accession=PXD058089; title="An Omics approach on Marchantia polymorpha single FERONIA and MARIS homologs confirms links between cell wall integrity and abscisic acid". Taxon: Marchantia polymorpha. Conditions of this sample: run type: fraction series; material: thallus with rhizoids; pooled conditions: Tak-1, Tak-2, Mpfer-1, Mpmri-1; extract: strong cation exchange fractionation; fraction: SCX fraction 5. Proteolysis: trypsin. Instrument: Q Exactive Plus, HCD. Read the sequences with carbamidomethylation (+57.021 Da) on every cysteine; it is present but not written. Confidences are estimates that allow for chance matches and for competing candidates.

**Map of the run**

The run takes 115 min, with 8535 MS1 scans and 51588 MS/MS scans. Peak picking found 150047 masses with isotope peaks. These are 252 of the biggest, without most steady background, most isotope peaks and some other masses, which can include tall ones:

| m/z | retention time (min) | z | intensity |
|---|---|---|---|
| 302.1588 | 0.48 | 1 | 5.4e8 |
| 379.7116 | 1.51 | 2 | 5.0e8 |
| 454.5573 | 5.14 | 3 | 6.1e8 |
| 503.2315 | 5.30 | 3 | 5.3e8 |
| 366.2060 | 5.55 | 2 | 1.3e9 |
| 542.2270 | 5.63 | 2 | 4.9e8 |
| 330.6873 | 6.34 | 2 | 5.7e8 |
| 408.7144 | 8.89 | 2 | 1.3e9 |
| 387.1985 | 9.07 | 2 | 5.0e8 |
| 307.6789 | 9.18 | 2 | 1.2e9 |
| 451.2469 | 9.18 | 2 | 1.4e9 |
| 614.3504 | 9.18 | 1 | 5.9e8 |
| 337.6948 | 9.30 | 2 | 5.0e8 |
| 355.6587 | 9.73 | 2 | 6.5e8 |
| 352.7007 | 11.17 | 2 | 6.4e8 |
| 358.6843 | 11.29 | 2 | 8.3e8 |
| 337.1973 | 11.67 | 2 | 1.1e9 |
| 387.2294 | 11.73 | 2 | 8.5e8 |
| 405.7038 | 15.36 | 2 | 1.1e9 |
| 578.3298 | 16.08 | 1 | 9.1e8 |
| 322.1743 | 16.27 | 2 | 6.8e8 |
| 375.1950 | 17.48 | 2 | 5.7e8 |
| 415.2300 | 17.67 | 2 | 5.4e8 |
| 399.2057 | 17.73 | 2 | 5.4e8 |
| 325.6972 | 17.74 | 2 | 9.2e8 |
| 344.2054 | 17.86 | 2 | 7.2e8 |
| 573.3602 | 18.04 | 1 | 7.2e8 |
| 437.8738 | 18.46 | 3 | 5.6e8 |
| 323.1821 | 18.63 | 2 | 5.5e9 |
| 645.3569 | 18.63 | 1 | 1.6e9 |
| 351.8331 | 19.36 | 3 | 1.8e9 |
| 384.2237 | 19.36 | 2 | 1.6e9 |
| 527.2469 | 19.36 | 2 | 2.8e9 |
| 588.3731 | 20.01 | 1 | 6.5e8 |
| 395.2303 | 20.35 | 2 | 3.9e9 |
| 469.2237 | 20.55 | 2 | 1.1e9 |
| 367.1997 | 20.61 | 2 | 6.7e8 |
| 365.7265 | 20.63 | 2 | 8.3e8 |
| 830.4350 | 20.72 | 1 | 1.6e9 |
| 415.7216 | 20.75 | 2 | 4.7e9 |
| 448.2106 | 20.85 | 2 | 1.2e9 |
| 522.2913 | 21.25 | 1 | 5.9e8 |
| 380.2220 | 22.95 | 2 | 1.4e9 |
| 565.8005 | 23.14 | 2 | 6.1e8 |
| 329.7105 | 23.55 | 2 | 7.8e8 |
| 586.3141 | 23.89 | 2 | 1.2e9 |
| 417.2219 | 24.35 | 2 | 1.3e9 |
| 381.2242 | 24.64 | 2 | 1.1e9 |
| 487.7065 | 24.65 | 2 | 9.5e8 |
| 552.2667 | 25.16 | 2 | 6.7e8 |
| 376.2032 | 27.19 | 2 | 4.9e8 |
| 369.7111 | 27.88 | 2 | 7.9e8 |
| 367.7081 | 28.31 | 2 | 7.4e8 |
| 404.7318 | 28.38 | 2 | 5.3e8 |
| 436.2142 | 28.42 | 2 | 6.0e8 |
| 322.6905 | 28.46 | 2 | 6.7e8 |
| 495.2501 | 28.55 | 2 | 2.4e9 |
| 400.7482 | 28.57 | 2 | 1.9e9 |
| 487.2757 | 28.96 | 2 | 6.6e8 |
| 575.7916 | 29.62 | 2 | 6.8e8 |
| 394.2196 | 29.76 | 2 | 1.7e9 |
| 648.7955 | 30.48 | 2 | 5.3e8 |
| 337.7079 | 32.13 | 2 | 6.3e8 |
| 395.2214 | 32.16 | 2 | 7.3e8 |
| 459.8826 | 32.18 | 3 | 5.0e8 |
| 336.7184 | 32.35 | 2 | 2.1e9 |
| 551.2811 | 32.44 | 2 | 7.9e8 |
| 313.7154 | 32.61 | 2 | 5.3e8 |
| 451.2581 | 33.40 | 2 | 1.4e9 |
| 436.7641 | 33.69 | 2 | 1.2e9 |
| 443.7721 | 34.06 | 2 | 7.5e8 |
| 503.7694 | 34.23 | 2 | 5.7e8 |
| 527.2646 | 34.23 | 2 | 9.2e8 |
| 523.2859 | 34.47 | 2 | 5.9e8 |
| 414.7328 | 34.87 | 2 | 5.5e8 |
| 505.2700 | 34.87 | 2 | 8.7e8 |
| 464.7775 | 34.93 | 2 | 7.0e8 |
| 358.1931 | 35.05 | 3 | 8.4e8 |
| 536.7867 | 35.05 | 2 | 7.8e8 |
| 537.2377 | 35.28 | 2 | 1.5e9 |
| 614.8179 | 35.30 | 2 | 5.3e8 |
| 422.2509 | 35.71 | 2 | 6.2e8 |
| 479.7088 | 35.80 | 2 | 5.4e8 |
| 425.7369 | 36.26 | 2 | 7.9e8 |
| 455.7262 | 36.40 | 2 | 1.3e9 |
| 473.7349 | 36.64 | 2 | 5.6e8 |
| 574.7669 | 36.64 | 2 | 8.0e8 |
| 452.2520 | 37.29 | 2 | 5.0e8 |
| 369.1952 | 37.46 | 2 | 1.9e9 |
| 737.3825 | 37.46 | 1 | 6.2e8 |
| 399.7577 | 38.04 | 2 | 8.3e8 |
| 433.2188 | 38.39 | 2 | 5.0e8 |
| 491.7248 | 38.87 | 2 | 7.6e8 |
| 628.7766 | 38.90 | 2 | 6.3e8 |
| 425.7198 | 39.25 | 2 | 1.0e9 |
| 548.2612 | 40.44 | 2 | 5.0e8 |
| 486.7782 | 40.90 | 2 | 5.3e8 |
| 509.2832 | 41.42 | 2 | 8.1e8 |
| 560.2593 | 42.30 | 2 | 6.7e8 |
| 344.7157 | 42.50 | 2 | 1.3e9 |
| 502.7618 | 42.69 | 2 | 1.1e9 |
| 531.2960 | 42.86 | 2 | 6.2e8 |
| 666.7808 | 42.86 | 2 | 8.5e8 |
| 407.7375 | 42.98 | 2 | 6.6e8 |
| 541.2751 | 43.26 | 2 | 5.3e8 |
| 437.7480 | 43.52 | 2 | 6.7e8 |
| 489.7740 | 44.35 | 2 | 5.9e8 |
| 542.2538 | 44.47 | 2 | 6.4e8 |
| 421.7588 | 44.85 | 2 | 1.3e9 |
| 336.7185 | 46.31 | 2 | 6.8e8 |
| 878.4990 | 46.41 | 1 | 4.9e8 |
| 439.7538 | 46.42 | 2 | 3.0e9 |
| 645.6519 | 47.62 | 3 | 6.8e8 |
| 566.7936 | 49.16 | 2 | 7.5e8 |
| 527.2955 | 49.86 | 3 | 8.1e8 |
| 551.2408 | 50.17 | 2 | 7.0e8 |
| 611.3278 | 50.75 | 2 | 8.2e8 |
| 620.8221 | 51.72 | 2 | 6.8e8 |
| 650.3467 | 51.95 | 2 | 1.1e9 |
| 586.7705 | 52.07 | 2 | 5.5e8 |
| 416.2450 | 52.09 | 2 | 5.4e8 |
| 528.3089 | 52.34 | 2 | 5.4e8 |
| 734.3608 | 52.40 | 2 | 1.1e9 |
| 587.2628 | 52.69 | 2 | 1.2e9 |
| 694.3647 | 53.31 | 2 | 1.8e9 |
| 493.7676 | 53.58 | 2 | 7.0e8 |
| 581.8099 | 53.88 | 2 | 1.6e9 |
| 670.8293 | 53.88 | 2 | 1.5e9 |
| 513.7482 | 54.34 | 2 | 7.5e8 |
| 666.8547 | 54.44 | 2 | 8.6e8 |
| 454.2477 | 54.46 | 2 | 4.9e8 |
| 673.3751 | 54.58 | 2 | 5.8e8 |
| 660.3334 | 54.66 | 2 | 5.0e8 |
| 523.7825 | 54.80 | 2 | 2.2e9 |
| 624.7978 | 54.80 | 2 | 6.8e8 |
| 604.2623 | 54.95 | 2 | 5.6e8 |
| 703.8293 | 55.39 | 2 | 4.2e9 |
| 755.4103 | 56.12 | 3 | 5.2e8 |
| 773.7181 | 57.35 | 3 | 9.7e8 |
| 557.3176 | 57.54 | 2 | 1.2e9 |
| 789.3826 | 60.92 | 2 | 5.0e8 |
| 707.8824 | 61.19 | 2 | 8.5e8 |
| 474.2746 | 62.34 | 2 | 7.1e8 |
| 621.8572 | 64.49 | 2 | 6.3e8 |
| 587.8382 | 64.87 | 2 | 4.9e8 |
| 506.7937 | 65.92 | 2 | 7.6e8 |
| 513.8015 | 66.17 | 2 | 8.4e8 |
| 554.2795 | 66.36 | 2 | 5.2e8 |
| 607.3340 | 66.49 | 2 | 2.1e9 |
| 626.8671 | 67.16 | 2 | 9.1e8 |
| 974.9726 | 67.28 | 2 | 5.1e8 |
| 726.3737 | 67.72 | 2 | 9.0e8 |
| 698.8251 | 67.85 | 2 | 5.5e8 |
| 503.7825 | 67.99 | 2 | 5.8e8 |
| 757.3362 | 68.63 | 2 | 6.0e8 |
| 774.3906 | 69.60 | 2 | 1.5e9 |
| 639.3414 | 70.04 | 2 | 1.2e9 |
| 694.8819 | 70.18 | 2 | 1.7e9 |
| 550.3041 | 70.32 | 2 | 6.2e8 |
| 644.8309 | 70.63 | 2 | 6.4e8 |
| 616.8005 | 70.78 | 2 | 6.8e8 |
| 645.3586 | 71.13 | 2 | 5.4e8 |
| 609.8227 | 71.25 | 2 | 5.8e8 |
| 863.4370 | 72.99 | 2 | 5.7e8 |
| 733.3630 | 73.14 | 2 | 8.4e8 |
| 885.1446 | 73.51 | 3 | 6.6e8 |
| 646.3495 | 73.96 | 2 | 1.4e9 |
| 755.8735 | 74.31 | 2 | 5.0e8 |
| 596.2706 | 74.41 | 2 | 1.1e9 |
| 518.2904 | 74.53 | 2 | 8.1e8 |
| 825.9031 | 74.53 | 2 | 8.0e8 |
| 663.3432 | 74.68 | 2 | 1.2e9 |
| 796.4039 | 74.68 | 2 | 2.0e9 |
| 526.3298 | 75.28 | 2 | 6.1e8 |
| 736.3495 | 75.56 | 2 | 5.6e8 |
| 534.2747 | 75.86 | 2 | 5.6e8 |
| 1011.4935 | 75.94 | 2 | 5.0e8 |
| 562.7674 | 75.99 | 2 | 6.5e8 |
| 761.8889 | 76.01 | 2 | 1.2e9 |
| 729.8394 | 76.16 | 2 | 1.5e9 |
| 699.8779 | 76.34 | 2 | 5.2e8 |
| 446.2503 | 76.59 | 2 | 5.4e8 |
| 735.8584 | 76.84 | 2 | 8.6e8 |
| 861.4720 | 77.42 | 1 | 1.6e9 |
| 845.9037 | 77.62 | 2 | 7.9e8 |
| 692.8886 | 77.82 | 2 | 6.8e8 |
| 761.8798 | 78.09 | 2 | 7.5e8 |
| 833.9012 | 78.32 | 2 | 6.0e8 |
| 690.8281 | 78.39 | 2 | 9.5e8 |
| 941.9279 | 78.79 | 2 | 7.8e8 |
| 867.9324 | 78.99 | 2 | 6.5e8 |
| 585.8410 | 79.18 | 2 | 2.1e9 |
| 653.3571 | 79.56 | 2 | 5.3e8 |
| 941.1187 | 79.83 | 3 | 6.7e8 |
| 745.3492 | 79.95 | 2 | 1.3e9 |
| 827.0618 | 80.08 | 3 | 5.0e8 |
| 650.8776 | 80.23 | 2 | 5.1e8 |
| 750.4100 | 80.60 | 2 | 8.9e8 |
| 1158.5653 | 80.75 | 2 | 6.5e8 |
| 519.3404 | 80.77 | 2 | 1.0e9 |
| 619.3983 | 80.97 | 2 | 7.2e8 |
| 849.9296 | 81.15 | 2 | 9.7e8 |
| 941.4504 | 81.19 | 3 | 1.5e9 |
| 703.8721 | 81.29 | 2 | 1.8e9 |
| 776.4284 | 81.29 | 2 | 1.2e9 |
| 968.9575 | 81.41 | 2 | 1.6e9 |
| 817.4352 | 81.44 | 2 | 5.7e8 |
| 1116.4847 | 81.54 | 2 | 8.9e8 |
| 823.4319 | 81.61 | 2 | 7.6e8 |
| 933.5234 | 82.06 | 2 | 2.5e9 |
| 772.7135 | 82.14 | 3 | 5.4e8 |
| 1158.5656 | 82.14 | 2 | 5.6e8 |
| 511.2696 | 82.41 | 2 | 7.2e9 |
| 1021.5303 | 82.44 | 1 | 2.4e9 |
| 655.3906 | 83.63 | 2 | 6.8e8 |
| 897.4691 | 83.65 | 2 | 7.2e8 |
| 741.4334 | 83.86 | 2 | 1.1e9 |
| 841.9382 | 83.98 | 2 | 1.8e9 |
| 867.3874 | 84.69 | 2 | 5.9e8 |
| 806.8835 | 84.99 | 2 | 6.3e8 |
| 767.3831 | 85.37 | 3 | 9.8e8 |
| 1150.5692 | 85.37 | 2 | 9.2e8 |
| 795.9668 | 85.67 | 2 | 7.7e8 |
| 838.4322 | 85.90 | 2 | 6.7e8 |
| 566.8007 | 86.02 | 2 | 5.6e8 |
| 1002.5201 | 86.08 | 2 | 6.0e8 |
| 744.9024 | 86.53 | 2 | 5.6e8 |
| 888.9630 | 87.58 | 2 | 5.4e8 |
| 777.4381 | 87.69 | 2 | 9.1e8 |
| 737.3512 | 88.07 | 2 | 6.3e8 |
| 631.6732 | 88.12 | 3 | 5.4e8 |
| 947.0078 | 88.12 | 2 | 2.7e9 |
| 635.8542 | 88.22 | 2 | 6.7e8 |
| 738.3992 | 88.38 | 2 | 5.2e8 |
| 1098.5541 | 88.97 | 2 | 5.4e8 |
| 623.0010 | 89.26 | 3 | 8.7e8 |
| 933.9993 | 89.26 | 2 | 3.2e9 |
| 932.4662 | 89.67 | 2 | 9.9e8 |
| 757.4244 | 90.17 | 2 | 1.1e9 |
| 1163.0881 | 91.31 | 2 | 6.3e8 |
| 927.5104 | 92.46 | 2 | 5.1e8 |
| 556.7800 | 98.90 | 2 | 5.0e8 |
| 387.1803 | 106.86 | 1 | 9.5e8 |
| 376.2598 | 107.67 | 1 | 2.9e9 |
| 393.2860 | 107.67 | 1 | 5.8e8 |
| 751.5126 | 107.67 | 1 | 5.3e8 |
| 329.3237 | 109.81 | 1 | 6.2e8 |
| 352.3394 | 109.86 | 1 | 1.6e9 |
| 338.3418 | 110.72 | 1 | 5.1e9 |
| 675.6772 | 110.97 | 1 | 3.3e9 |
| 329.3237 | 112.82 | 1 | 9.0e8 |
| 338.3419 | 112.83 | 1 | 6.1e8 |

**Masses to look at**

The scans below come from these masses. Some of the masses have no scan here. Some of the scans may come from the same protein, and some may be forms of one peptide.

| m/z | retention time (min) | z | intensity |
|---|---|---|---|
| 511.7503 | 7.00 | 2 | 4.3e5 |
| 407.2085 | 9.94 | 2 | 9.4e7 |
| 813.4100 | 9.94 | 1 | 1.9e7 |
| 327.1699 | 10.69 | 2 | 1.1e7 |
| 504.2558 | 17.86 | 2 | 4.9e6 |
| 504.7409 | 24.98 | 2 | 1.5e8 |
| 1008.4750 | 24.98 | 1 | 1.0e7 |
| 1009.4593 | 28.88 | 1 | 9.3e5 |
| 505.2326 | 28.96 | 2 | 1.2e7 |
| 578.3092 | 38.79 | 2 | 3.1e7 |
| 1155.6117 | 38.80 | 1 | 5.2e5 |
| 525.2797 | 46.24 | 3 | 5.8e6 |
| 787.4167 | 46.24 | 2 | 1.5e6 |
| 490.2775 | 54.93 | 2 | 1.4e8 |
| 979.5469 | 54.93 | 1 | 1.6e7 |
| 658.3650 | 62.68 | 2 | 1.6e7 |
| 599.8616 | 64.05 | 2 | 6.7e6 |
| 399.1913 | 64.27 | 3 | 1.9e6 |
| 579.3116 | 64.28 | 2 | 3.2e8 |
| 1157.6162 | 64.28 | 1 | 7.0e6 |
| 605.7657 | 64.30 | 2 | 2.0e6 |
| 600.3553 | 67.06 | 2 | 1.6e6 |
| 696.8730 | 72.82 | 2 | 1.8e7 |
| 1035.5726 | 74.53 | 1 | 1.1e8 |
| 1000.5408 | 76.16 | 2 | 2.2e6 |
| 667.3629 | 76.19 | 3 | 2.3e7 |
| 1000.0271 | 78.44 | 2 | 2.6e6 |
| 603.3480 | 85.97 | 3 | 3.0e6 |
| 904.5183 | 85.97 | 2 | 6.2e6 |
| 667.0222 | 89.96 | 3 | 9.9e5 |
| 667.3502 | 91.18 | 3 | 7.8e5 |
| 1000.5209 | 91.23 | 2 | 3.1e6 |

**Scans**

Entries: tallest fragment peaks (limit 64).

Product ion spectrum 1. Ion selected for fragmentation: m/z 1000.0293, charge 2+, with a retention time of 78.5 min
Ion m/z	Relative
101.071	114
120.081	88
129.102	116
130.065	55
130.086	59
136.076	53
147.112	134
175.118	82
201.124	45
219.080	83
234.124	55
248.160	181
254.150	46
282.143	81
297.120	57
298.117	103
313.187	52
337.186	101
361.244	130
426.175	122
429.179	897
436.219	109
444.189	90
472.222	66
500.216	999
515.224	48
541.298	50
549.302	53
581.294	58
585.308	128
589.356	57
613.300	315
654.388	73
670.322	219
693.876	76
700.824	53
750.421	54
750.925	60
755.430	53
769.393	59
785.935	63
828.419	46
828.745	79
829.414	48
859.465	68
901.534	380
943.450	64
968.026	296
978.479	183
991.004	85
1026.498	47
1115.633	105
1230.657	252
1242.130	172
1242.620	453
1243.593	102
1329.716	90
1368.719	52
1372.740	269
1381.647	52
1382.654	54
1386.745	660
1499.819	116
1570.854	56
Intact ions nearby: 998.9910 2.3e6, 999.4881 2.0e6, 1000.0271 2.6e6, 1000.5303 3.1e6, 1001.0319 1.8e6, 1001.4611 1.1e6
Proposed peptide: [Gln->pyro-Glu]-QAVM[Oxidation]AIGVDDVPSKEVLTK
P(correct): 0.99
Close rivals: n/a
Annotated peaks: 147.112 y1; 248.160 y2; 361.244 y3; 589.356 y5; 901.534 y8; 1115.633 y10; 1230.657 y11; 1329.716 y12; 1386.745 y13; 693.876 y13 2+; 1499.819 y14; 750.421 y14 2+; 1570.854 y15; 785.935 y15 2+; 282.143 b3; 429.179 b4; 500.216 b5; 613.300 b6; 670.322 b7; 769.393 b8; 129.102 y1-H2O; 130.086 y1-NH3; 436.219 b5-CH4SO; 549.302 b6-CH4SO; 254.150 a3; 472.222 a5; 585.308 a6; 968.026 precursor-CH4SO 2+; 219.080 int M[Oxidation]A; 313.187 int PSK; 541.298 int PSKEV; 101.071 immonium Q; 750.925 y14 2+ M+1

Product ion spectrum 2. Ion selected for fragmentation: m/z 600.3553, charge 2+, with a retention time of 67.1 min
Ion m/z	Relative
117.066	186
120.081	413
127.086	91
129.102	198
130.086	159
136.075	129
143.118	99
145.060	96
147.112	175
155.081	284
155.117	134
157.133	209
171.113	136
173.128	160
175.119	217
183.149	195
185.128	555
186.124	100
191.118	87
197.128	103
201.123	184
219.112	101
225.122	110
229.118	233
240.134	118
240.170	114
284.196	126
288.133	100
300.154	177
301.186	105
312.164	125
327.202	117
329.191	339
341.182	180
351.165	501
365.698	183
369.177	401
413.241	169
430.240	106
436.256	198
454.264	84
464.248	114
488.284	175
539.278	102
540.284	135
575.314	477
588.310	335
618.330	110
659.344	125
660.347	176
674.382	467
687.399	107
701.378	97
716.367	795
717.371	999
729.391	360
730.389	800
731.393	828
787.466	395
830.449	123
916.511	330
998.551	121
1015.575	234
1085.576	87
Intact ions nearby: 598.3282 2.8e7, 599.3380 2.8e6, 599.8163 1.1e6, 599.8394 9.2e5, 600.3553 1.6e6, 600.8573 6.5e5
Proposed peptide: LAVQ[Deamidated]LVSGGAGVK
P(correct): 0.99
Close rivals: n/a
Annotated peaks: 147.112 y1; 488.284 y6; 575.314 y7; 674.382 y8; 787.466 y9; 916.511 y10; 1015.575 y11; 185.128 b2; 284.196 b3; 413.241 b4; 129.102 y1-H2O; 130.086 y1-NH3; 998.551 y11-NH3; 157.133 a2; 300.154 int AVQ[Deamidated]

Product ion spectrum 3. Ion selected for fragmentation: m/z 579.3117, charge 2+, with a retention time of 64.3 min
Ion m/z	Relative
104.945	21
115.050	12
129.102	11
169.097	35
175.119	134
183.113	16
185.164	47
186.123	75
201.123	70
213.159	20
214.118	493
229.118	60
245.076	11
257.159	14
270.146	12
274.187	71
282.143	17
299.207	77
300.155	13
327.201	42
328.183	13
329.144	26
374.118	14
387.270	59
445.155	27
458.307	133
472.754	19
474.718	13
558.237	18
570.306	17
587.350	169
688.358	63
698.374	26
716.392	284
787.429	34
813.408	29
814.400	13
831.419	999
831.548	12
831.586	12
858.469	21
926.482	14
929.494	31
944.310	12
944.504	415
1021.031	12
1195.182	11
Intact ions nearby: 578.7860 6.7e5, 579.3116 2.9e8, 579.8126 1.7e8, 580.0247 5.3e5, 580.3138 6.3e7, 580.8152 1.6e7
Proposed peptide: GGVIDEEALVR
P(correct): 0.99
Close rivals: n/a
Annotated peaks: 175.119 y1; 274.187 y2; 387.270 y3; 458.307 y4; 587.350 y5; 716.392 y6; 831.419 y7; 944.504 y8; 472.754 y8 2+; 115.050 b2; 214.118 b3; 327.201 b4; 257.159 y2-NH3; 813.408 y7-H2O; 186.123 a3; 299.207 a4; 570.306 precursor-H2O 2+; 185.164 int VI-CO; 213.159 int VI; 245.076 int DE; 328.183 int VID; 374.118 int DEE; 445.155 int DEEA
Probably mixed in: EVAAVAEALER [z=2] - 229.118 b2; 300.155 b3; 688.358 y6; 787.429 y7; 858.469 y8

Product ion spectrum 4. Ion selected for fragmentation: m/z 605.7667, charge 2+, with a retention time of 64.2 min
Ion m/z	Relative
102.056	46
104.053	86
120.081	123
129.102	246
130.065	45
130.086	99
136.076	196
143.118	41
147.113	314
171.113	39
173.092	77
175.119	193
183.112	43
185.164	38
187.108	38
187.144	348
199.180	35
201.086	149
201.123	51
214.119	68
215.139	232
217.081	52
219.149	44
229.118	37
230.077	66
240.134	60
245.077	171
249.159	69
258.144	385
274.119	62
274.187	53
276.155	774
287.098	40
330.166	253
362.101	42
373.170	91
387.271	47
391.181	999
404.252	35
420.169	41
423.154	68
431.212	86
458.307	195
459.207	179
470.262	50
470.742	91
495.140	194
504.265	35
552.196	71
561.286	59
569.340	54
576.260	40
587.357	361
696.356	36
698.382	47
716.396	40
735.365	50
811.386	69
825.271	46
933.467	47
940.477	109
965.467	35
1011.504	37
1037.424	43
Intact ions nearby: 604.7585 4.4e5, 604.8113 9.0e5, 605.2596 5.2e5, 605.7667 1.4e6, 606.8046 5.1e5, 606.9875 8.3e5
Compared with scan 3, this peptide measures about 52.91 Da heavier. Recurring here: that scan's b3, y1, y2, y3, y4 and y6.
Proposed peptide: GGVIDEEALVR + an iron(III) ion in place of three protons (+52.911 Da) (site open)
P(correct): 0.75
Close rivals: anything else 0.25
Annotated peaks: 175.119 y1; 274.187 y2; 387.271 y3; 458.307 y4; 716.396 y6; 214.119 b3; 495.140 b5; 569.340 y5-H2O; 698.382 y6-H2O; 102.056 immonium E

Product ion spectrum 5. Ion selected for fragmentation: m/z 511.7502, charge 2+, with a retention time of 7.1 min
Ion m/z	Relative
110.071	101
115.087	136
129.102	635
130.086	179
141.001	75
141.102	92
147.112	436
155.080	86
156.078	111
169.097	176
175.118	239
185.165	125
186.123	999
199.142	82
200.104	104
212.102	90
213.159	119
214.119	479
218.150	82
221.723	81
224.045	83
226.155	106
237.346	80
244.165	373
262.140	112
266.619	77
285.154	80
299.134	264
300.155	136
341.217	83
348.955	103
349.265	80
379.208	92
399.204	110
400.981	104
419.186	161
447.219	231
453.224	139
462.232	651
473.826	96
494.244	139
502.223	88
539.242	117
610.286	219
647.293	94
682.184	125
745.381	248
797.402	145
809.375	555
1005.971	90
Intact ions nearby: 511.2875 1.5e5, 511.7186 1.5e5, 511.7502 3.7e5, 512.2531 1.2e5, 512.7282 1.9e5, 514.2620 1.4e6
Proposed peptide: NVAQASASM[Oxidation]K
P(correct): 0.75
Close rivals: anything else 0.25
Annotated peaks: 147.112 y1; 539.242 y5; 610.286 y6; 809.375 y8; 214.119 b2; 285.154 b3; 129.102 y1-H2O; 130.086 y1-NH3; 745.381 y8-CH4SO; 186.123 a2

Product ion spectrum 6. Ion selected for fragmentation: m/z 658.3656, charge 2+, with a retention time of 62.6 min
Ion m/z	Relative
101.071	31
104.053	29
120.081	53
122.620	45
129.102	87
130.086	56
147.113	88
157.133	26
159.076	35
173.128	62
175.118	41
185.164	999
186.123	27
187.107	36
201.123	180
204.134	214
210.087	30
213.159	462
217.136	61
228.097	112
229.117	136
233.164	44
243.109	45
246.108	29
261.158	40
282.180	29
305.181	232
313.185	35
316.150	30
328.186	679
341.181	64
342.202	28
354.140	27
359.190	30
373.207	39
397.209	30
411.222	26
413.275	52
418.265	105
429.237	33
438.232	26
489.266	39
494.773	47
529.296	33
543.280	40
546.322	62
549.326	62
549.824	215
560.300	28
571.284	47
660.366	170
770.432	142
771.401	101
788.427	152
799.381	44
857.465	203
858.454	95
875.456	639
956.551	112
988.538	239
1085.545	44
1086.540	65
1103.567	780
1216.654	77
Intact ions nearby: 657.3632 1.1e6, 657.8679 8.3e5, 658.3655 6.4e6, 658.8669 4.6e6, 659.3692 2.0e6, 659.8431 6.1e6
Proposed peptide: VLDLSQNQLTGK
P(correct): 0.99
Close rivals: n/a
Annotated peaks: 147.113 y1; 204.134 y2; 305.181 y3; 418.265 y4; 546.322 y5; 660.366 y6; 788.427 y7; 875.456 y8; 438.232 y8 2+; 988.538 y9; 494.773 y9 2+; 1103.567 y10; 1216.654 y11; 213.159 b2; 328.186 b3; 129.102 y1-H2O; 130.086 y1-NH3; 186.123 y2-H2O; 187.107 y2-NH3; 529.296 y5-NH3; 771.401 y7-NH3; 1086.540 y10-NH3; 543.280 y10-H2O 2+; 185.164 a2; 159.076 int TG; 173.128 int LS-CO; 201.123 int LS; 229.117 int LD; 243.109 int QN; 316.150 int DLS; 342.202 int LDL; 101.071 immonium Q

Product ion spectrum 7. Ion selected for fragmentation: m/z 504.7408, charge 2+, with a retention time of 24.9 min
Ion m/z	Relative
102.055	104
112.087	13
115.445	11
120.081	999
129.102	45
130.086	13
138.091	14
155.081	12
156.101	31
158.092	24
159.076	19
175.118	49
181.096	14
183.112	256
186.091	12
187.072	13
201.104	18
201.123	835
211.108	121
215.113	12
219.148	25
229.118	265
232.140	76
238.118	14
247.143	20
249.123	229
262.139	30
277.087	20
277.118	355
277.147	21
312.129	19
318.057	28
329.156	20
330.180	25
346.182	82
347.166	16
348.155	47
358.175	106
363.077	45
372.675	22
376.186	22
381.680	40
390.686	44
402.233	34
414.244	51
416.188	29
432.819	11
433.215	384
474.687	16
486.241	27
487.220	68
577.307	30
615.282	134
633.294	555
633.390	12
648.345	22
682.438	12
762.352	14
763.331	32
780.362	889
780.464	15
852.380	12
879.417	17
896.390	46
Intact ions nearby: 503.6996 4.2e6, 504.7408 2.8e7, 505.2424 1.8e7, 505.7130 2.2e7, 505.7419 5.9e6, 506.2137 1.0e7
Proposed peptide: EVFEASNGR
P(correct): 0.99
Close rivals: n/a
Annotated peaks: 175.118 y1; 232.140 y2; 346.182 y3; 433.215 y4; 633.294 y6; 780.362 y7; 390.686 y7 2+; 229.118 b2; 376.186 b3; 158.092 y1-NH3; 215.113 y2-NH3; 329.156 y3-NH3; 416.188 y4-NH3; 486.241 y5-H2O; 615.282 y6-H2O; 762.352 y7-H2O; 763.331 y7-NH3; 381.680 y7-H2O 2+; 211.108 b2-H2O; 358.175 b3-H2O; 487.220 b4-H2O; 102.055 a1; 201.123 a2; 159.076 int AS; 219.148 int VF-CO; 247.143 int VF; 249.123 int FE-CO; 277.118 int FE; 348.155 int FEA; 112.087 immonium R-NH3; 120.081 immonium F

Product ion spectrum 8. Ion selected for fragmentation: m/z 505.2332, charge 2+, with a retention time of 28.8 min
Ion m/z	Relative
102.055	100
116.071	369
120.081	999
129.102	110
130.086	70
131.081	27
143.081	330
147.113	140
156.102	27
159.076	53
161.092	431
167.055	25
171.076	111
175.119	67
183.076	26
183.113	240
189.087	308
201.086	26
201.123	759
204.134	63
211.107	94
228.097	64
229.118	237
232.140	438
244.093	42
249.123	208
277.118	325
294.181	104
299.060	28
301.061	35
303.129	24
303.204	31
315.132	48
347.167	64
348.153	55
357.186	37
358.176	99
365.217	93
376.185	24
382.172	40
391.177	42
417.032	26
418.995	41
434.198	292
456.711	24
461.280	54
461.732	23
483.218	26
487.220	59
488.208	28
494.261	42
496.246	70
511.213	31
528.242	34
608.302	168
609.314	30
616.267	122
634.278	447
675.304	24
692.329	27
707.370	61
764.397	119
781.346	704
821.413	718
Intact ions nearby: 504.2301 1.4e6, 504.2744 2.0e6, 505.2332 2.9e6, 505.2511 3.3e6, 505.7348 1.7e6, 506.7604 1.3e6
Against scan 7, this peptide measures about 0.98 Da heavier. Recurring here: that scan's b2, b3, y1 and y2. Shifted by that mass, divided by the ion's charge: scan 7's y3 to 347.167, y4 to 434.198, y6 to 634.278, y7 to 781.346, y7 2+ to 391.177.
Proposed peptide: EVFEASN[Deamidated]GR
P(correct): 0.99
Close rivals: n/a
Annotated peaks: 175.119 y1; 232.140 y2; 347.167 y3; 434.198 y4; 634.278 y6; 781.346 y7; 391.177 y7 2+; 229.118 b2; 376.185 b3; 488.208 y5-NH3; 616.267 y6-H2O; 382.172 y7-H2O 2+; 211.107 b2-H2O; 358.176 b3-H2O; 487.220 b4-H2O; 102.055 a1; 201.123 a2; 131.081 int AS-CO; 159.076 int AS; 183.076 int EA-H2O; 201.086 int EA; 249.123 int FE-CO; 277.118 int FE; 348.153 int FEA; 120.081 immonium F

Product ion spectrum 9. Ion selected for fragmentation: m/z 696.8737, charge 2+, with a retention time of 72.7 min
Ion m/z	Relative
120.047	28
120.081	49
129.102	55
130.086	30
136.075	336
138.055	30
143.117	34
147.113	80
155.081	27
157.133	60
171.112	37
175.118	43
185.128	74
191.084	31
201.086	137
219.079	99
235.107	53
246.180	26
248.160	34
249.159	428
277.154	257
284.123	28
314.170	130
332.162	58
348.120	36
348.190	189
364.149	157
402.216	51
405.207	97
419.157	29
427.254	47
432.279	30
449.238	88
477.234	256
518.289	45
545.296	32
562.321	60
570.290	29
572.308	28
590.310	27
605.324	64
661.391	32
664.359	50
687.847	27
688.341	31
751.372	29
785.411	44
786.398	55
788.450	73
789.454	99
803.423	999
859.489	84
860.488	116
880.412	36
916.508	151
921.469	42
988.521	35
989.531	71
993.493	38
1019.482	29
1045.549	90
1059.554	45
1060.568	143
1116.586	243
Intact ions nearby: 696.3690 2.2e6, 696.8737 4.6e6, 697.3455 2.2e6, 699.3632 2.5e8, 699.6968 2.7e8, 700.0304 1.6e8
Proposed peptide: LYAEIPTSLGNSK
P(correct): 0.99
Close rivals: n/a
Annotated peaks: 147.113 y1; 405.207 y4; 518.289 y5; 605.324 y6; 803.423 y8; 402.216 y8 2+; 916.508 y9; 1116.586 y11; 277.154 b2; 348.190 b3; 477.234 b4; 590.310 b5; 988.521 b9; 1045.549 b10; 129.102 y1-H2O; 130.086 y1-NH3; 785.411 y8-H2O; 786.398 y8-NH3; 572.308 b5-H2O; 249.159 a2; 449.238 a4; 562.321 a5; 143.117 int LG-CO; 171.112 int LG; 201.086 int AE; 235.107 int YA; 314.170 int AEI; 364.149 int YAE; 570.290 int PTSLGN; 136.075 immonium Y

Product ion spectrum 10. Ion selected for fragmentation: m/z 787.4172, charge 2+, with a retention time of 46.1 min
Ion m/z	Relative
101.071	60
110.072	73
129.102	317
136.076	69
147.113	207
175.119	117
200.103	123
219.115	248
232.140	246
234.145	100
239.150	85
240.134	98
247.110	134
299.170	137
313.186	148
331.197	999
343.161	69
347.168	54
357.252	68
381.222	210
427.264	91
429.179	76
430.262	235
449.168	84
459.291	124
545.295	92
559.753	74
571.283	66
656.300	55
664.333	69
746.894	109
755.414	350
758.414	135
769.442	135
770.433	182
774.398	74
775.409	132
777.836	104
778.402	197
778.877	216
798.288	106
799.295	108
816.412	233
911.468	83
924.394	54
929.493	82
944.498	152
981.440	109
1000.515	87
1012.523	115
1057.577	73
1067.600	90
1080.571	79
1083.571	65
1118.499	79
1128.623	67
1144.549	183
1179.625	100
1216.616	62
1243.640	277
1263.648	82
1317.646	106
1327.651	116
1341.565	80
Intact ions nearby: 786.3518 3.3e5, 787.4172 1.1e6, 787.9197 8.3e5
Proposed peptide: KQAVM[Oxidation]AIGVDDVPSK
P(correct): 0.99
Close rivals: n/a
Annotated peaks: 147.113 y1; 234.145 y2; 331.197 y3; 430.262 y4; 545.295 y5; 816.412 y8; 929.493 y9; 1000.515 y10; 1317.646 y13; 427.264 b4; 758.414 b7; 1144.549 b11; 1243.640 b12; 129.102 y1-H2O; 313.186 y3-H2O; 911.468 y9-H2O; 1083.571 y11-CH4SO; 239.150 b2-H2O; 240.134 b2-NH3; 1012.523 b10-NH3; 1080.571 b11-CH4SO; 755.414 precursor-CH4SO 2+; 778.402 precursor-H2O 2+; 200.103 int QA; 219.115 int VM[Oxidation]-CO; 247.110 int VM[Oxidation]; 299.170 int QAV; 101.071 immonium Q

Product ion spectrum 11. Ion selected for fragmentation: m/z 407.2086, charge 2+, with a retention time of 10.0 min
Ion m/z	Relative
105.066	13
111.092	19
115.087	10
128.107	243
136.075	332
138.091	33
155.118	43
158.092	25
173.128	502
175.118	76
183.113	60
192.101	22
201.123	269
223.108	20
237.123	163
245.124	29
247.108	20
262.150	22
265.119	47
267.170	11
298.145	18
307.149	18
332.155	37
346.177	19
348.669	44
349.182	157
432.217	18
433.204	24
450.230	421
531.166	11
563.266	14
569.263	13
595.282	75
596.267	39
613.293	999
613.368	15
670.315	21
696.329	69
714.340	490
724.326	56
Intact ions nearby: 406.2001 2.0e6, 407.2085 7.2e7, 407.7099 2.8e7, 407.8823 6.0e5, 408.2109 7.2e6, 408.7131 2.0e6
Proposed peptide: VTYTSSR
P(correct): 0.99
Close rivals: n/a
Annotated peaks: 175.118 y1; 262.150 y2; 349.182 y3; 450.230 y4; 613.293 y5; 307.149 y5 2+; 714.340 y6; 201.123 b2; 158.092 y1-NH3; 245.124 y2-NH3; 332.155 y3-NH3; 432.217 y4-H2O; 433.204 y4-NH3; 595.282 y5-H2O; 596.267 y5-NH3; 298.145 y5-H2O 2+; 696.329 y6-H2O; 348.669 y6-H2O 2+; 183.113 b2-H2O; 346.177 b3-H2O; 173.128 a2; 237.123 int TY-CO; 247.108 int TY-H2O; 265.119 int TY; 136.075 immonium Y

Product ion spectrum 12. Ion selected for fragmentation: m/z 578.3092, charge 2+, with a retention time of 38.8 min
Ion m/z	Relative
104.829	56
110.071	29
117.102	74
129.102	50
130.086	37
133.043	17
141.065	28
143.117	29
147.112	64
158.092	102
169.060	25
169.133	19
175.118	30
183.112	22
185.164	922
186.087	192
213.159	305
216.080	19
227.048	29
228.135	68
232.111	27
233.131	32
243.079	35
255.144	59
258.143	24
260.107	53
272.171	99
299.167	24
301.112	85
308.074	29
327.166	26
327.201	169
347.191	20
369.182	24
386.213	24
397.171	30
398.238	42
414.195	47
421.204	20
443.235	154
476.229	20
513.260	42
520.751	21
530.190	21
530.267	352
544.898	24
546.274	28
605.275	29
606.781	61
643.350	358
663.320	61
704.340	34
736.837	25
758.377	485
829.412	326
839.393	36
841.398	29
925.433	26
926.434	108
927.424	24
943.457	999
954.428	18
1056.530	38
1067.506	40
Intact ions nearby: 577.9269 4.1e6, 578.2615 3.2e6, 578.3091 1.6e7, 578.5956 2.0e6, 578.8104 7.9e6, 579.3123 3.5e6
Proposed peptide: VINADLSGNPR
P(correct): 0.99
Close rivals: n/a
Annotated peaks: 175.118 y1; 272.171 y2; 386.213 y3; 443.235 y4; 530.267 y5; 643.350 y6; 758.377 y7; 829.412 y8; 943.457 y9; 1056.530 y10; 213.159 b2; 327.201 b3; 398.238 b4; 513.260 b5; 158.092 y1-NH3; 255.144 y2-NH3; 926.434 y9-NH3; 185.164 a2; 186.087 int NA; 228.135 int IN; 258.143 int LSG; 301.112 int NAD; 414.195 int INAD
Probably mixed in: VCM[Oxidation]LGDAQHVEEAEK [z=3] - 147.112 y1; 260.107 b2; 347.191 y3; 605.275 y5; 704.340 y6; 841.398 y7

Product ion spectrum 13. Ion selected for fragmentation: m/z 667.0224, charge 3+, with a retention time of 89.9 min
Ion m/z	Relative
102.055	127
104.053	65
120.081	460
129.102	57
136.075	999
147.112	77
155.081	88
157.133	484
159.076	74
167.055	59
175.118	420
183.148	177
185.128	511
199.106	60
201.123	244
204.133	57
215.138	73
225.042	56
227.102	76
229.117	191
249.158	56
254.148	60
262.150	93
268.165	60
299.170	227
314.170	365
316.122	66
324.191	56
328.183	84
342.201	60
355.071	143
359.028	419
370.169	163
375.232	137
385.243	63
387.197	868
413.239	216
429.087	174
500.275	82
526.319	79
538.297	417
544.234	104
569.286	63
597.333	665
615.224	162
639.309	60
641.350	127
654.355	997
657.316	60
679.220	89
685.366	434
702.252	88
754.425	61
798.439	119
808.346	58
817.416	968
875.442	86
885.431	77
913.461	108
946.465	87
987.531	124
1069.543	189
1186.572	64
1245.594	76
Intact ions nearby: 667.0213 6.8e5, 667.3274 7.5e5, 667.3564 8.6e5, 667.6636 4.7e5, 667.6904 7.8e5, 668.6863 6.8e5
Proposed peptide: ALEVLDLGSNGLYGPIPDR
P(correct): 0.99
Close rivals: n/a
Annotated peaks: 175.118 y1; 387.197 y3; 597.333 y5; 299.170 y5 2+; 654.355 y6; 817.416 y7; 185.128 b2; 314.170 b3; 413.239 b4; 526.319 b5; 641.350 b6; 754.425 b7; 1069.543 b11; 370.169 y3-NH3; 157.133 a2; 385.243 a4; 155.081 int GP; 201.123 int EV-CO; 229.117 int EV; 268.165 int GPI; 316.122 int GSNG; 324.191 int LEV-H2O; 328.183 int VLD; 342.201 int LEV; 102.055 immonium E; 136.075 immonium Y

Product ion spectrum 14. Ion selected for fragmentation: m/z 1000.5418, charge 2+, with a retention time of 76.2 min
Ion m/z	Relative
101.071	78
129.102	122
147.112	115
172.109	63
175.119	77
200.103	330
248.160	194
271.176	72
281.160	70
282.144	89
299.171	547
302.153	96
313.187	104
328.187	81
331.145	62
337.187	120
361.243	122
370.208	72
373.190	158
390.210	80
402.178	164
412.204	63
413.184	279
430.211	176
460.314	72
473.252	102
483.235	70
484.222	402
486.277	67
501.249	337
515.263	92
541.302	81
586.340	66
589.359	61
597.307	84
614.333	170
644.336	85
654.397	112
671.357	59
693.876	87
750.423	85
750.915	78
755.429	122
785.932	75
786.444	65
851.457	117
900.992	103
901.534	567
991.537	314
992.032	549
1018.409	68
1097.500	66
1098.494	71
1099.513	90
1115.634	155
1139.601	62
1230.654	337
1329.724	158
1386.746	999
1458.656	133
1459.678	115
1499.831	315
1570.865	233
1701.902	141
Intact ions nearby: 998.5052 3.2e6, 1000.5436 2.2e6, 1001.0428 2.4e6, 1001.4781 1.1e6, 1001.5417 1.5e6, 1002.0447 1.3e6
Against scan 1, the neutral mass is about 1.02 Da heavier. Recurring here: scan 1's y11, y12, y13, y13 2+, y14, y14 2+, y15 and y15 2+. Shifted by that mass: that scan's b4 to 430.211, b5 to 501.249, b6 to 614.333, b7 to 671.357.
Proposed peptide: QAVMAIGVDDVPSKEVLTK
P(correct): 0.99
Close rivals: n/a
Annotated peaks: 147.112 y1; 248.160 y2; 361.243 y3; 460.314 y4; 589.359 y5; 901.534 y8; 1115.634 y10; 1230.654 y11; 1329.724 y12; 1386.746 y13; 693.876 y13 2+; 1499.831 y14; 750.423 y14 2+; 1570.865 y15; 785.932 y15 2+; 1701.902 y16; 851.457 y16 2+; 900.992 y17 2+; 200.103 b2; 299.171 b3; 430.211 b4; 501.249 b5; 614.333 b6; 671.357 b7; 129.102 y1-H2O; 281.160 b3-H2O; 282.144 b3-NH3; 412.204 b4-H2O; 413.184 b4-NH3; 483.235 b5-H2O; 484.222 b5-NH3; 597.307 b6-NH3; 101.071 a1; 172.109 a2; 271.176 a3; 473.252 a5; 586.340 a6; 991.537 precursor-H2O 2+; 992.032 precursor-NH3 2+; 302.153 int AVM; 313.187 int PSK; 373.190 int AVMA

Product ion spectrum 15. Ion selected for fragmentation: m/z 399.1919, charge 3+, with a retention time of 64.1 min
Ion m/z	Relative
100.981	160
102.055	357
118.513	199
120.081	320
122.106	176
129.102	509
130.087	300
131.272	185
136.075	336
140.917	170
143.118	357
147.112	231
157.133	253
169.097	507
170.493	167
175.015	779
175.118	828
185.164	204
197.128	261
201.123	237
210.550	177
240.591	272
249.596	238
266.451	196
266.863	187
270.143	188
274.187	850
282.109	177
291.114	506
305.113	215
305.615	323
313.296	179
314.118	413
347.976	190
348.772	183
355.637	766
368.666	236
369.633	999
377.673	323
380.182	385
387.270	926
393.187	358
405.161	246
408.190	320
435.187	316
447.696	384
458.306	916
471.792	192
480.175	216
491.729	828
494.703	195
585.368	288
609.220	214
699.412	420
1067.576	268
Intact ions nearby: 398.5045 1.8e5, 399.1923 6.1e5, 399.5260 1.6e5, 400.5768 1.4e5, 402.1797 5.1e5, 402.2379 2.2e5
Against scan 3, this peptide measures about 37.95 Da heavier. Recurring here: scan 3's y1, y2, y3 and y4. Shifted by that mass, divided by the ion's charge: scan 3's y8 2+ to 491.729.
Proposed peptide: GGVIDEEALVR with a calcium ion in place of two protons (+37.947 Da) (unlocalised)
P(correct): 0.90
Close rivals: n/a
Annotated peaks: 175.118 y1; 274.187 y2; 387.270 y3; 458.306 y4; 435.187 y7 2+; 491.729 y8 2+; 380.182 y10 3+; 480.175 b5; 609.220 b6; 393.187 precursor-H2O 3+; 102.055 immonium E

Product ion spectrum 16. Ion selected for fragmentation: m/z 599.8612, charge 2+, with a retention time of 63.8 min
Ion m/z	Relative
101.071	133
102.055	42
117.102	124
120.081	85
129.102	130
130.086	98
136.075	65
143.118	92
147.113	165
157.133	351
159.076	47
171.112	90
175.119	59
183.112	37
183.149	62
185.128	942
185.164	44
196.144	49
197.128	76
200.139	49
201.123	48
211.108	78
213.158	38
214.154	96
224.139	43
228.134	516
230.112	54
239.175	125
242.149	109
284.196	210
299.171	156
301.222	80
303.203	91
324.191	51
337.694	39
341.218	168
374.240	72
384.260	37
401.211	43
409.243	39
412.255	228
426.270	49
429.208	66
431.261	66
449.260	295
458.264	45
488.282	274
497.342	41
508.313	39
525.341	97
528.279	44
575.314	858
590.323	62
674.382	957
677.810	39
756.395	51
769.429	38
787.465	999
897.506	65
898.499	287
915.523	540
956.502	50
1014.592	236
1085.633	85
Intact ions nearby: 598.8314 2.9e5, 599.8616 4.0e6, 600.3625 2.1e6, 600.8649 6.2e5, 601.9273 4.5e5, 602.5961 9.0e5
Against scan 2, this peptide measures about 0.99 Da lighter. Recurring here: that scan's b2, b3, y1, y6, y7, y8 and y9. Moved by the same mass: scan 2's b4 to 412.255, y10 to 915.523, y11 to 1014.592.
Proposed peptide: LAVQLVSGGAGVK
P(correct): 0.99
Close rivals: n/a
Annotated peaks: 147.113 y1; 303.203 y3; 374.240 y4; 431.261 y5; 488.282 y6; 575.314 y7; 674.382 y8; 337.694 y8 2+; 787.465 y9; 915.523 y10; 458.264 y10 2+; 1014.592 y11; 1085.633 y12; 185.128 b2; 284.196 b3; 412.255 b4; 525.341 b5; 129.102 y1-H2O; 130.086 y1-NH3; 897.506 y10-H2O; 898.499 y10-NH3; 449.260 y10-H2O 2+; 508.313 b5-NH3; 157.133 a2; 384.260 a4; 497.342 a5; 143.118 int AV-CO; 171.112 int AV; 185.164 int LV-CO; 200.139 int VQ-CO; 213.158 int LV; 214.154 int QL-CO; 228.134 int VQ; 242.149 int QL; 299.171 int AVQ; 341.218 int VQL; 101.071 immonium Q

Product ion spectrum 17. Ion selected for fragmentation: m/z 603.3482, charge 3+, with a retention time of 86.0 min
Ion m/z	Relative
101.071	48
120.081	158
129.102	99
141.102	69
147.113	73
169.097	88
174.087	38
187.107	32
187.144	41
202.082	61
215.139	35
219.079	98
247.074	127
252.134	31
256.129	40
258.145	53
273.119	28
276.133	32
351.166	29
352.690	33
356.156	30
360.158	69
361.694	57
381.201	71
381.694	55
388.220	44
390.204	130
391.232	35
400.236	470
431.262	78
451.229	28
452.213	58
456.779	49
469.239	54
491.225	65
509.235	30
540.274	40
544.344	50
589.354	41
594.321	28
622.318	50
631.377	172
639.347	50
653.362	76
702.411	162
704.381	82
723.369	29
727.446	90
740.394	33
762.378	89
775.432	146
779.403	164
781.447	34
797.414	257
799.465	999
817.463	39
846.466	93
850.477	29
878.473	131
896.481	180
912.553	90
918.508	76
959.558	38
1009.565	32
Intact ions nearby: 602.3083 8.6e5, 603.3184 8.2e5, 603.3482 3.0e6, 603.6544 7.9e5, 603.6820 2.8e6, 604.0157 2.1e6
Proposed peptide: QPAATGLTGVLPASLGNLK
P(correct): 0.99
Close rivals: n/a
Annotated peaks: 147.113 y1; 431.262 y4; 544.344 y5; 631.377 y6; 702.411 y7; 799.465 y8; 400.236 y8 2+; 912.553 y9; 456.779 y9 2+; 469.239 b5; 639.347 b7; 740.394 b8; 797.414 b9; 896.481 b10; 1009.565 b11; 129.102 y1-H2O; 781.447 y8-H2O; 391.232 y8-H2O 2+; 351.166 b4-NH3; 451.229 b5-H2O; 452.213 b5-NH3; 509.235 b6-NH3; 622.318 b7-NH3; 723.369 b8-NH3; 779.403 b9-H2O; 878.473 b10-H2O; 101.071 a1; 141.102 int PA-CO; 169.097 int PA; 187.144 int LT-CO; 215.139 int LT; 256.129 int PAS; 258.145 int TGV; 540.274 int PASLGN

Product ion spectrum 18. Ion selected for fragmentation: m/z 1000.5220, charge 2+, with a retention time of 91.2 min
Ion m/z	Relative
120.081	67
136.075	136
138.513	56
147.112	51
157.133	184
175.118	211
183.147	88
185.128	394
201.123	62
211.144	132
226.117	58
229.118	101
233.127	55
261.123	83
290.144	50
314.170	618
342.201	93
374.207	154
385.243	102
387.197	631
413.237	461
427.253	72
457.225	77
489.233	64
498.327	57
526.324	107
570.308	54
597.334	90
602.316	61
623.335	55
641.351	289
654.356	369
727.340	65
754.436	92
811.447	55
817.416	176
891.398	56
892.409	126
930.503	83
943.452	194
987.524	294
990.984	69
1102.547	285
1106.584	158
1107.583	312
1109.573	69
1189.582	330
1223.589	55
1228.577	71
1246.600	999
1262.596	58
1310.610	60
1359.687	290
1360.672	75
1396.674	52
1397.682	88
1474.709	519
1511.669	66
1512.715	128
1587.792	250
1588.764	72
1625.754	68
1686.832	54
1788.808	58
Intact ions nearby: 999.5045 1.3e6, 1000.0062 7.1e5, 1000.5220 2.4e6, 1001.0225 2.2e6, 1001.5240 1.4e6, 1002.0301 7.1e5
Against scan 13, this peptide measures about 0.98 Da heavier. Shared peaks include scan 13's b5, b6, b7, y1, y3, y5, y6 and y7.
Proposed peptide: ALEVLDLGSN[Deamidated]GLYGPIPDR
P(correct): 0.99
Close rivals: n/a
Annotated peaks: 175.118 y1; 290.144 y2; 387.197 y3; 597.334 y5; 654.356 y6; 817.416 y7; 930.503 y8; 987.524 y9; 1102.547 y10; 1189.582 y11; 1246.600 y12; 1359.687 y13; 1474.709 y14; 1587.792 y15; 185.128 b2; 314.170 b3; 413.237 b4; 526.324 b5; 641.351 b6; 754.436 b7; 811.447 b8; 623.335 b6-H2O; 157.133 a2; 385.243 a4; 498.327 a5; 183.147 int PI-CO; 201.123 int EV-CO; 211.144 int PI; 229.118 int EV; 342.201 int LEV; 457.225 int EVLD; 136.075 immonium Y

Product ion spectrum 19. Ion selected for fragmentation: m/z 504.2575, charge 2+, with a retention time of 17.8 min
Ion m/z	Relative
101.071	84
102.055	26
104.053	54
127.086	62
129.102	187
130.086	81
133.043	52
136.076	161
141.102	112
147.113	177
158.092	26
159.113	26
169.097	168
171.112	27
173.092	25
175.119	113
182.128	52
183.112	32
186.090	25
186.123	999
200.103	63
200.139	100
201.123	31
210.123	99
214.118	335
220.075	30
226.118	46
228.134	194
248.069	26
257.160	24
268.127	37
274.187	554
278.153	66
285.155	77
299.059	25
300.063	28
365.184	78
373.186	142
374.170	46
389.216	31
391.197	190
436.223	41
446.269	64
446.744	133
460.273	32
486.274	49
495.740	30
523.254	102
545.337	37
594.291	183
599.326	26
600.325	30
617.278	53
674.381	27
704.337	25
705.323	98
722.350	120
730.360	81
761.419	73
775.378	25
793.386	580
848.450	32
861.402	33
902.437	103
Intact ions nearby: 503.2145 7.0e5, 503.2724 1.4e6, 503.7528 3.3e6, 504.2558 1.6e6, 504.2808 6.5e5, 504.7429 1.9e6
Proposed peptide: NVAQASASMK at M+1
P(correct): 0.90
Close rivals: n/a
Annotated peaks: 147.113 y1; 278.153 y2; 365.184 y3; 436.223 y4; 523.254 y5; 594.291 y6; 722.350 y7; 793.386 y8; 214.118 b2; 285.155 b3; 129.102 y1-H2O; 130.086 y1-NH3; 704.337 y7-H2O; 705.323 y7-NH3; 775.378 y8-H2O; 268.127 b3-NH3; 186.123 a2; 257.160 a3; 171.112 int VA; 200.103 int AQ; 101.071 immonium Q; 104.053 immonium M

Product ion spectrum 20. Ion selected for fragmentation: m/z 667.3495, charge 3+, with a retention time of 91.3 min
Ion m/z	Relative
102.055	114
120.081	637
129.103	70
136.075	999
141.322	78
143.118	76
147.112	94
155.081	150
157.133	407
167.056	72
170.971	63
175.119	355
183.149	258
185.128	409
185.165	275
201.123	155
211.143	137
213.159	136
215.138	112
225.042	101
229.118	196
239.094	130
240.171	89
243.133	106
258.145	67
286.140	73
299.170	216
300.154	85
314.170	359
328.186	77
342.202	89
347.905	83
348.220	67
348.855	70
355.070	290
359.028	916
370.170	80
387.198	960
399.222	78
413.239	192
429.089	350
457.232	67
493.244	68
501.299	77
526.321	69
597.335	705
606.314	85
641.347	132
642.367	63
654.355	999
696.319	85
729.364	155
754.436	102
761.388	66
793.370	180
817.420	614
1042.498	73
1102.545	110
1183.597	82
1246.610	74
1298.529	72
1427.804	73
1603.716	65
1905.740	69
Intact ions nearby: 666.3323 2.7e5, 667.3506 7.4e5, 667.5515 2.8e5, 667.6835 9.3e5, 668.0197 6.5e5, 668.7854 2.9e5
Same neutral mass as scan 18, at another charge and at about the same time. Shared peaks include scan 18's b7, y1, y3, y5, y6, y7, y10 and y12.
Proposed peptide: ALEVLDLGSN[Deamidated]GLYGPIPDR
P(correct): 0.95
Close rivals: n/a
Annotated peaks: 175.119 y1; 387.198 y3; 597.335 y5; 299.170 y5 2+; 654.355 y6; 817.420 y7; 1102.545 y10; 1246.610 y12; 185.128 b2; 314.170 b3; 413.239 b4; 526.321 b5; 641.347 b6; 754.436 b7; 370.170 y3-NH3; 157.133 a2; 155.081 int GP; 183.149 int PI-CO; 185.165 int VL-CO; 201.123 int EV-CO; 211.143 int PI; 213.159 int VL; 215.138 int LE-CO; 229.118 int EV; 243.133 int LE; 258.145 int LGS; 286.140 int DLG; 328.186 int VLD; 342.202 int LEV; 399.222 int LDLG; 102.055 immonium E; 136.075 immonium Y

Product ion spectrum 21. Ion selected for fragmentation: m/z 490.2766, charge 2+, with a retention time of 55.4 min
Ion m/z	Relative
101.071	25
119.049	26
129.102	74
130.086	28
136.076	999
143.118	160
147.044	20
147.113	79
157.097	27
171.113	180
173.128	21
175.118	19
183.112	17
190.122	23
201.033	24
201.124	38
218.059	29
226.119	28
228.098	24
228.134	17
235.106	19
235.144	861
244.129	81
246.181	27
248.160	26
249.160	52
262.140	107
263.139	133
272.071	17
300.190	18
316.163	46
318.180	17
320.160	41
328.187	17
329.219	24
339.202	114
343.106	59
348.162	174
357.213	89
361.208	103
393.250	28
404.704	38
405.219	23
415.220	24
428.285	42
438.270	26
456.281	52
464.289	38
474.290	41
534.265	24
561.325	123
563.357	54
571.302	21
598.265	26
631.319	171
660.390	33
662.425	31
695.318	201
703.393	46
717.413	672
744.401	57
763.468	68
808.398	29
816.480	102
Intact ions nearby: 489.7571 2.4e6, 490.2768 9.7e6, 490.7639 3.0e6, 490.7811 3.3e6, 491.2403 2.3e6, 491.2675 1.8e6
Proposed peptide: YVGVSLVDK
P(correct): 0.99
Close rivals: n/a
Annotated peaks: 147.113 y1; 262.140 y2; 361.208 y3; 474.290 y4; 561.325 y5; 660.390 y6; 717.413 y7; 816.480 y8; 263.139 b2; 320.160 b3; 129.102 y1-H2O; 130.086 y1-NH3; 244.129 y2-H2O; 456.281 y4-H2O; 235.144 a2; 157.097 int VG; 173.128 int SL-CO; 183.112 int SL-H2O; 201.124 int SL; 300.190 int VSL; 328.187 int LVD; 357.213 int GVSL; 415.220 int SLVD; 136.076 immonium Y

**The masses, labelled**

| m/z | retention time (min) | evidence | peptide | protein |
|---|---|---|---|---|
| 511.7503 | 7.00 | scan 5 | NVAQASASM[Oxidation]K (uncertain) | D-3-phosphoglycerate dehydrogenase (A0A176WQX5), if the peptide is right |
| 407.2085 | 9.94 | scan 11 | VTYTSSR | D-3-phosphoglycerate dehydrogenase (A0A176WQX5) |
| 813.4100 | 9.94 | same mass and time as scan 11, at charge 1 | VTYTSSR | D-3-phosphoglycerate dehydrogenase (A0A176WQX5) |
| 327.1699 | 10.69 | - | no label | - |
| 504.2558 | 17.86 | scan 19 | NVAQASASMK at M+1 | D-3-phosphoglycerate dehydrogenase (A0A176WQX5) |
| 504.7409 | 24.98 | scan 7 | EVFEASNGR | D-3-phosphoglycerate dehydrogenase (A0A176WQX5) |
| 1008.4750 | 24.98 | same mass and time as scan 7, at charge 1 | EVFEASNGR | D-3-phosphoglycerate dehydrogenase (A0A176WQX5) |
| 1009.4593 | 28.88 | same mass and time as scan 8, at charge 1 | EVFEASN[Deamidated]GR | D-3-phosphoglycerate dehydrogenase (A0A176WQX5) |
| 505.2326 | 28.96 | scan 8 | EVFEASN[Deamidated]GR | D-3-phosphoglycerate dehydrogenase (A0A176WQX5) |
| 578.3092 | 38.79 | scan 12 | VINADLSGNPR | Uncharacterized protein (A0A176W3H7) |
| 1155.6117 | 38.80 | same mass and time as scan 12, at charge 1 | VINADLSGNPR | Uncharacterized protein (A0A176W3H7) |
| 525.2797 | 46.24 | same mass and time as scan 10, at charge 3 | KQAVM[Oxidation]AIGVDDVPSK | D-3-phosphoglycerate dehydrogenase (A0A176WQX5) |
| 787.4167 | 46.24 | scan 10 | KQAVM[Oxidation]AIGVDDVPSK | D-3-phosphoglycerate dehydrogenase (A0A176WQX5) |
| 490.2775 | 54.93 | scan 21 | YVGVSLVDK | D-3-phosphoglycerate dehydrogenase (A0A176WQX5) |
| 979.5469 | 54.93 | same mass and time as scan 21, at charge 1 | YVGVSLVDK | D-3-phosphoglycerate dehydrogenase (A0A176WQX5) |
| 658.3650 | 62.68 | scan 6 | VLDLSQNQLTGK | Uncharacterized protein (A0A176W3H7) |
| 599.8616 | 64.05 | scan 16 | LAVQLVSGGAGVK | D-3-phosphoglycerate dehydrogenase (A0A176WQX5) |
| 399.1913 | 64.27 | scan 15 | GGVIDEEALVR with a calcium ion in place of two protons (+37.947 Da) (unlocalised) | D-3-phosphoglycerate dehydrogenase (A0A176WQX5) |
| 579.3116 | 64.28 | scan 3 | GGVIDEEALVR | D-3-phosphoglycerate dehydrogenase (A0A176WQX5) |
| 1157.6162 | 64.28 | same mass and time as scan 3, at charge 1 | GGVIDEEALVR | D-3-phosphoglycerate dehydrogenase (A0A176WQX5) |
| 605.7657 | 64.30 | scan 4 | GGVIDEEALVR and an iron(III) ion in place of three protons (+52.911 Da), position not fixed by the fragments (uncertain) | D-3-phosphoglycerate dehydrogenase (A0A176WQX5), if the peptide is right |
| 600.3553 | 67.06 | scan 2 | LAVQ[Deamidated]LVSGGAGVK | D-3-phosphoglycerate dehydrogenase (A0A176WQX5) |
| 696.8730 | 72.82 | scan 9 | LYAEIPTSLGNSK | Uncharacterized protein (A0A176W3H7) |
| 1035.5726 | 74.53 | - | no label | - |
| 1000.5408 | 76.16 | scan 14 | QAVMAIGVDDVPSKEVLTK | D-3-phosphoglycerate dehydrogenase (A0A176WQX5) |
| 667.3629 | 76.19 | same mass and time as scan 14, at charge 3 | QAVMAIGVDDVPSKEVLTK | D-3-phosphoglycerate dehydrogenase (A0A176WQX5) |
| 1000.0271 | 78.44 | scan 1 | [Gln->pyro-Glu]-QAVM[Oxidation]AIGVDDVPSKEVLTK | D-3-phosphoglycerate dehydrogenase (A0A176WQX5) |
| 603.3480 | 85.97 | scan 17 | QPAATGLTGVLPASLGNLK | Uncharacterized protein (A0A176W3H7) |
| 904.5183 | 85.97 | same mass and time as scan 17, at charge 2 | QPAATGLTGVLPASLGNLK | Uncharacterized protein (A0A176W3H7) |
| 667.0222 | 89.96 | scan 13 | ALEVLDLGSNGLYGPIPDR | Uncharacterized protein (A0A176W3H7) |
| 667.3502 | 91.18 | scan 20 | ALEVLDLGSN[Deamidated]GLYGPIPDR | Uncharacterized protein (A0A176W3H7) |
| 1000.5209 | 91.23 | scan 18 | ALEVLDLGSN[Deamidated]GLYGPIPDR | Uncharacterized protein (A0A176W3H7) |

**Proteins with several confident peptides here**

- Scans 1, 2, 3, 7, 8, 10, 11, 14, 15, 16, 19 and 21: 8 peptides of D-3-phosphoglycerate dehydrogenase (AXG93_1333s1150, A0A176WQX5). These scans cover residues 144-152, 203-212, 221-229, 320-330, 426-438, 442-448 and 596-615 of its 630 residues. Scans 4 and 5 may belong here too.
- Scans 6, 9, 12, 13, 17, 18 and 20: 5 peptides of Uncharacterized protein (AXG93_1774s1250, A0A176W3H7). These scans cover residues 273-291, 351-382, 468-479 and 510-520 of its 523 residues.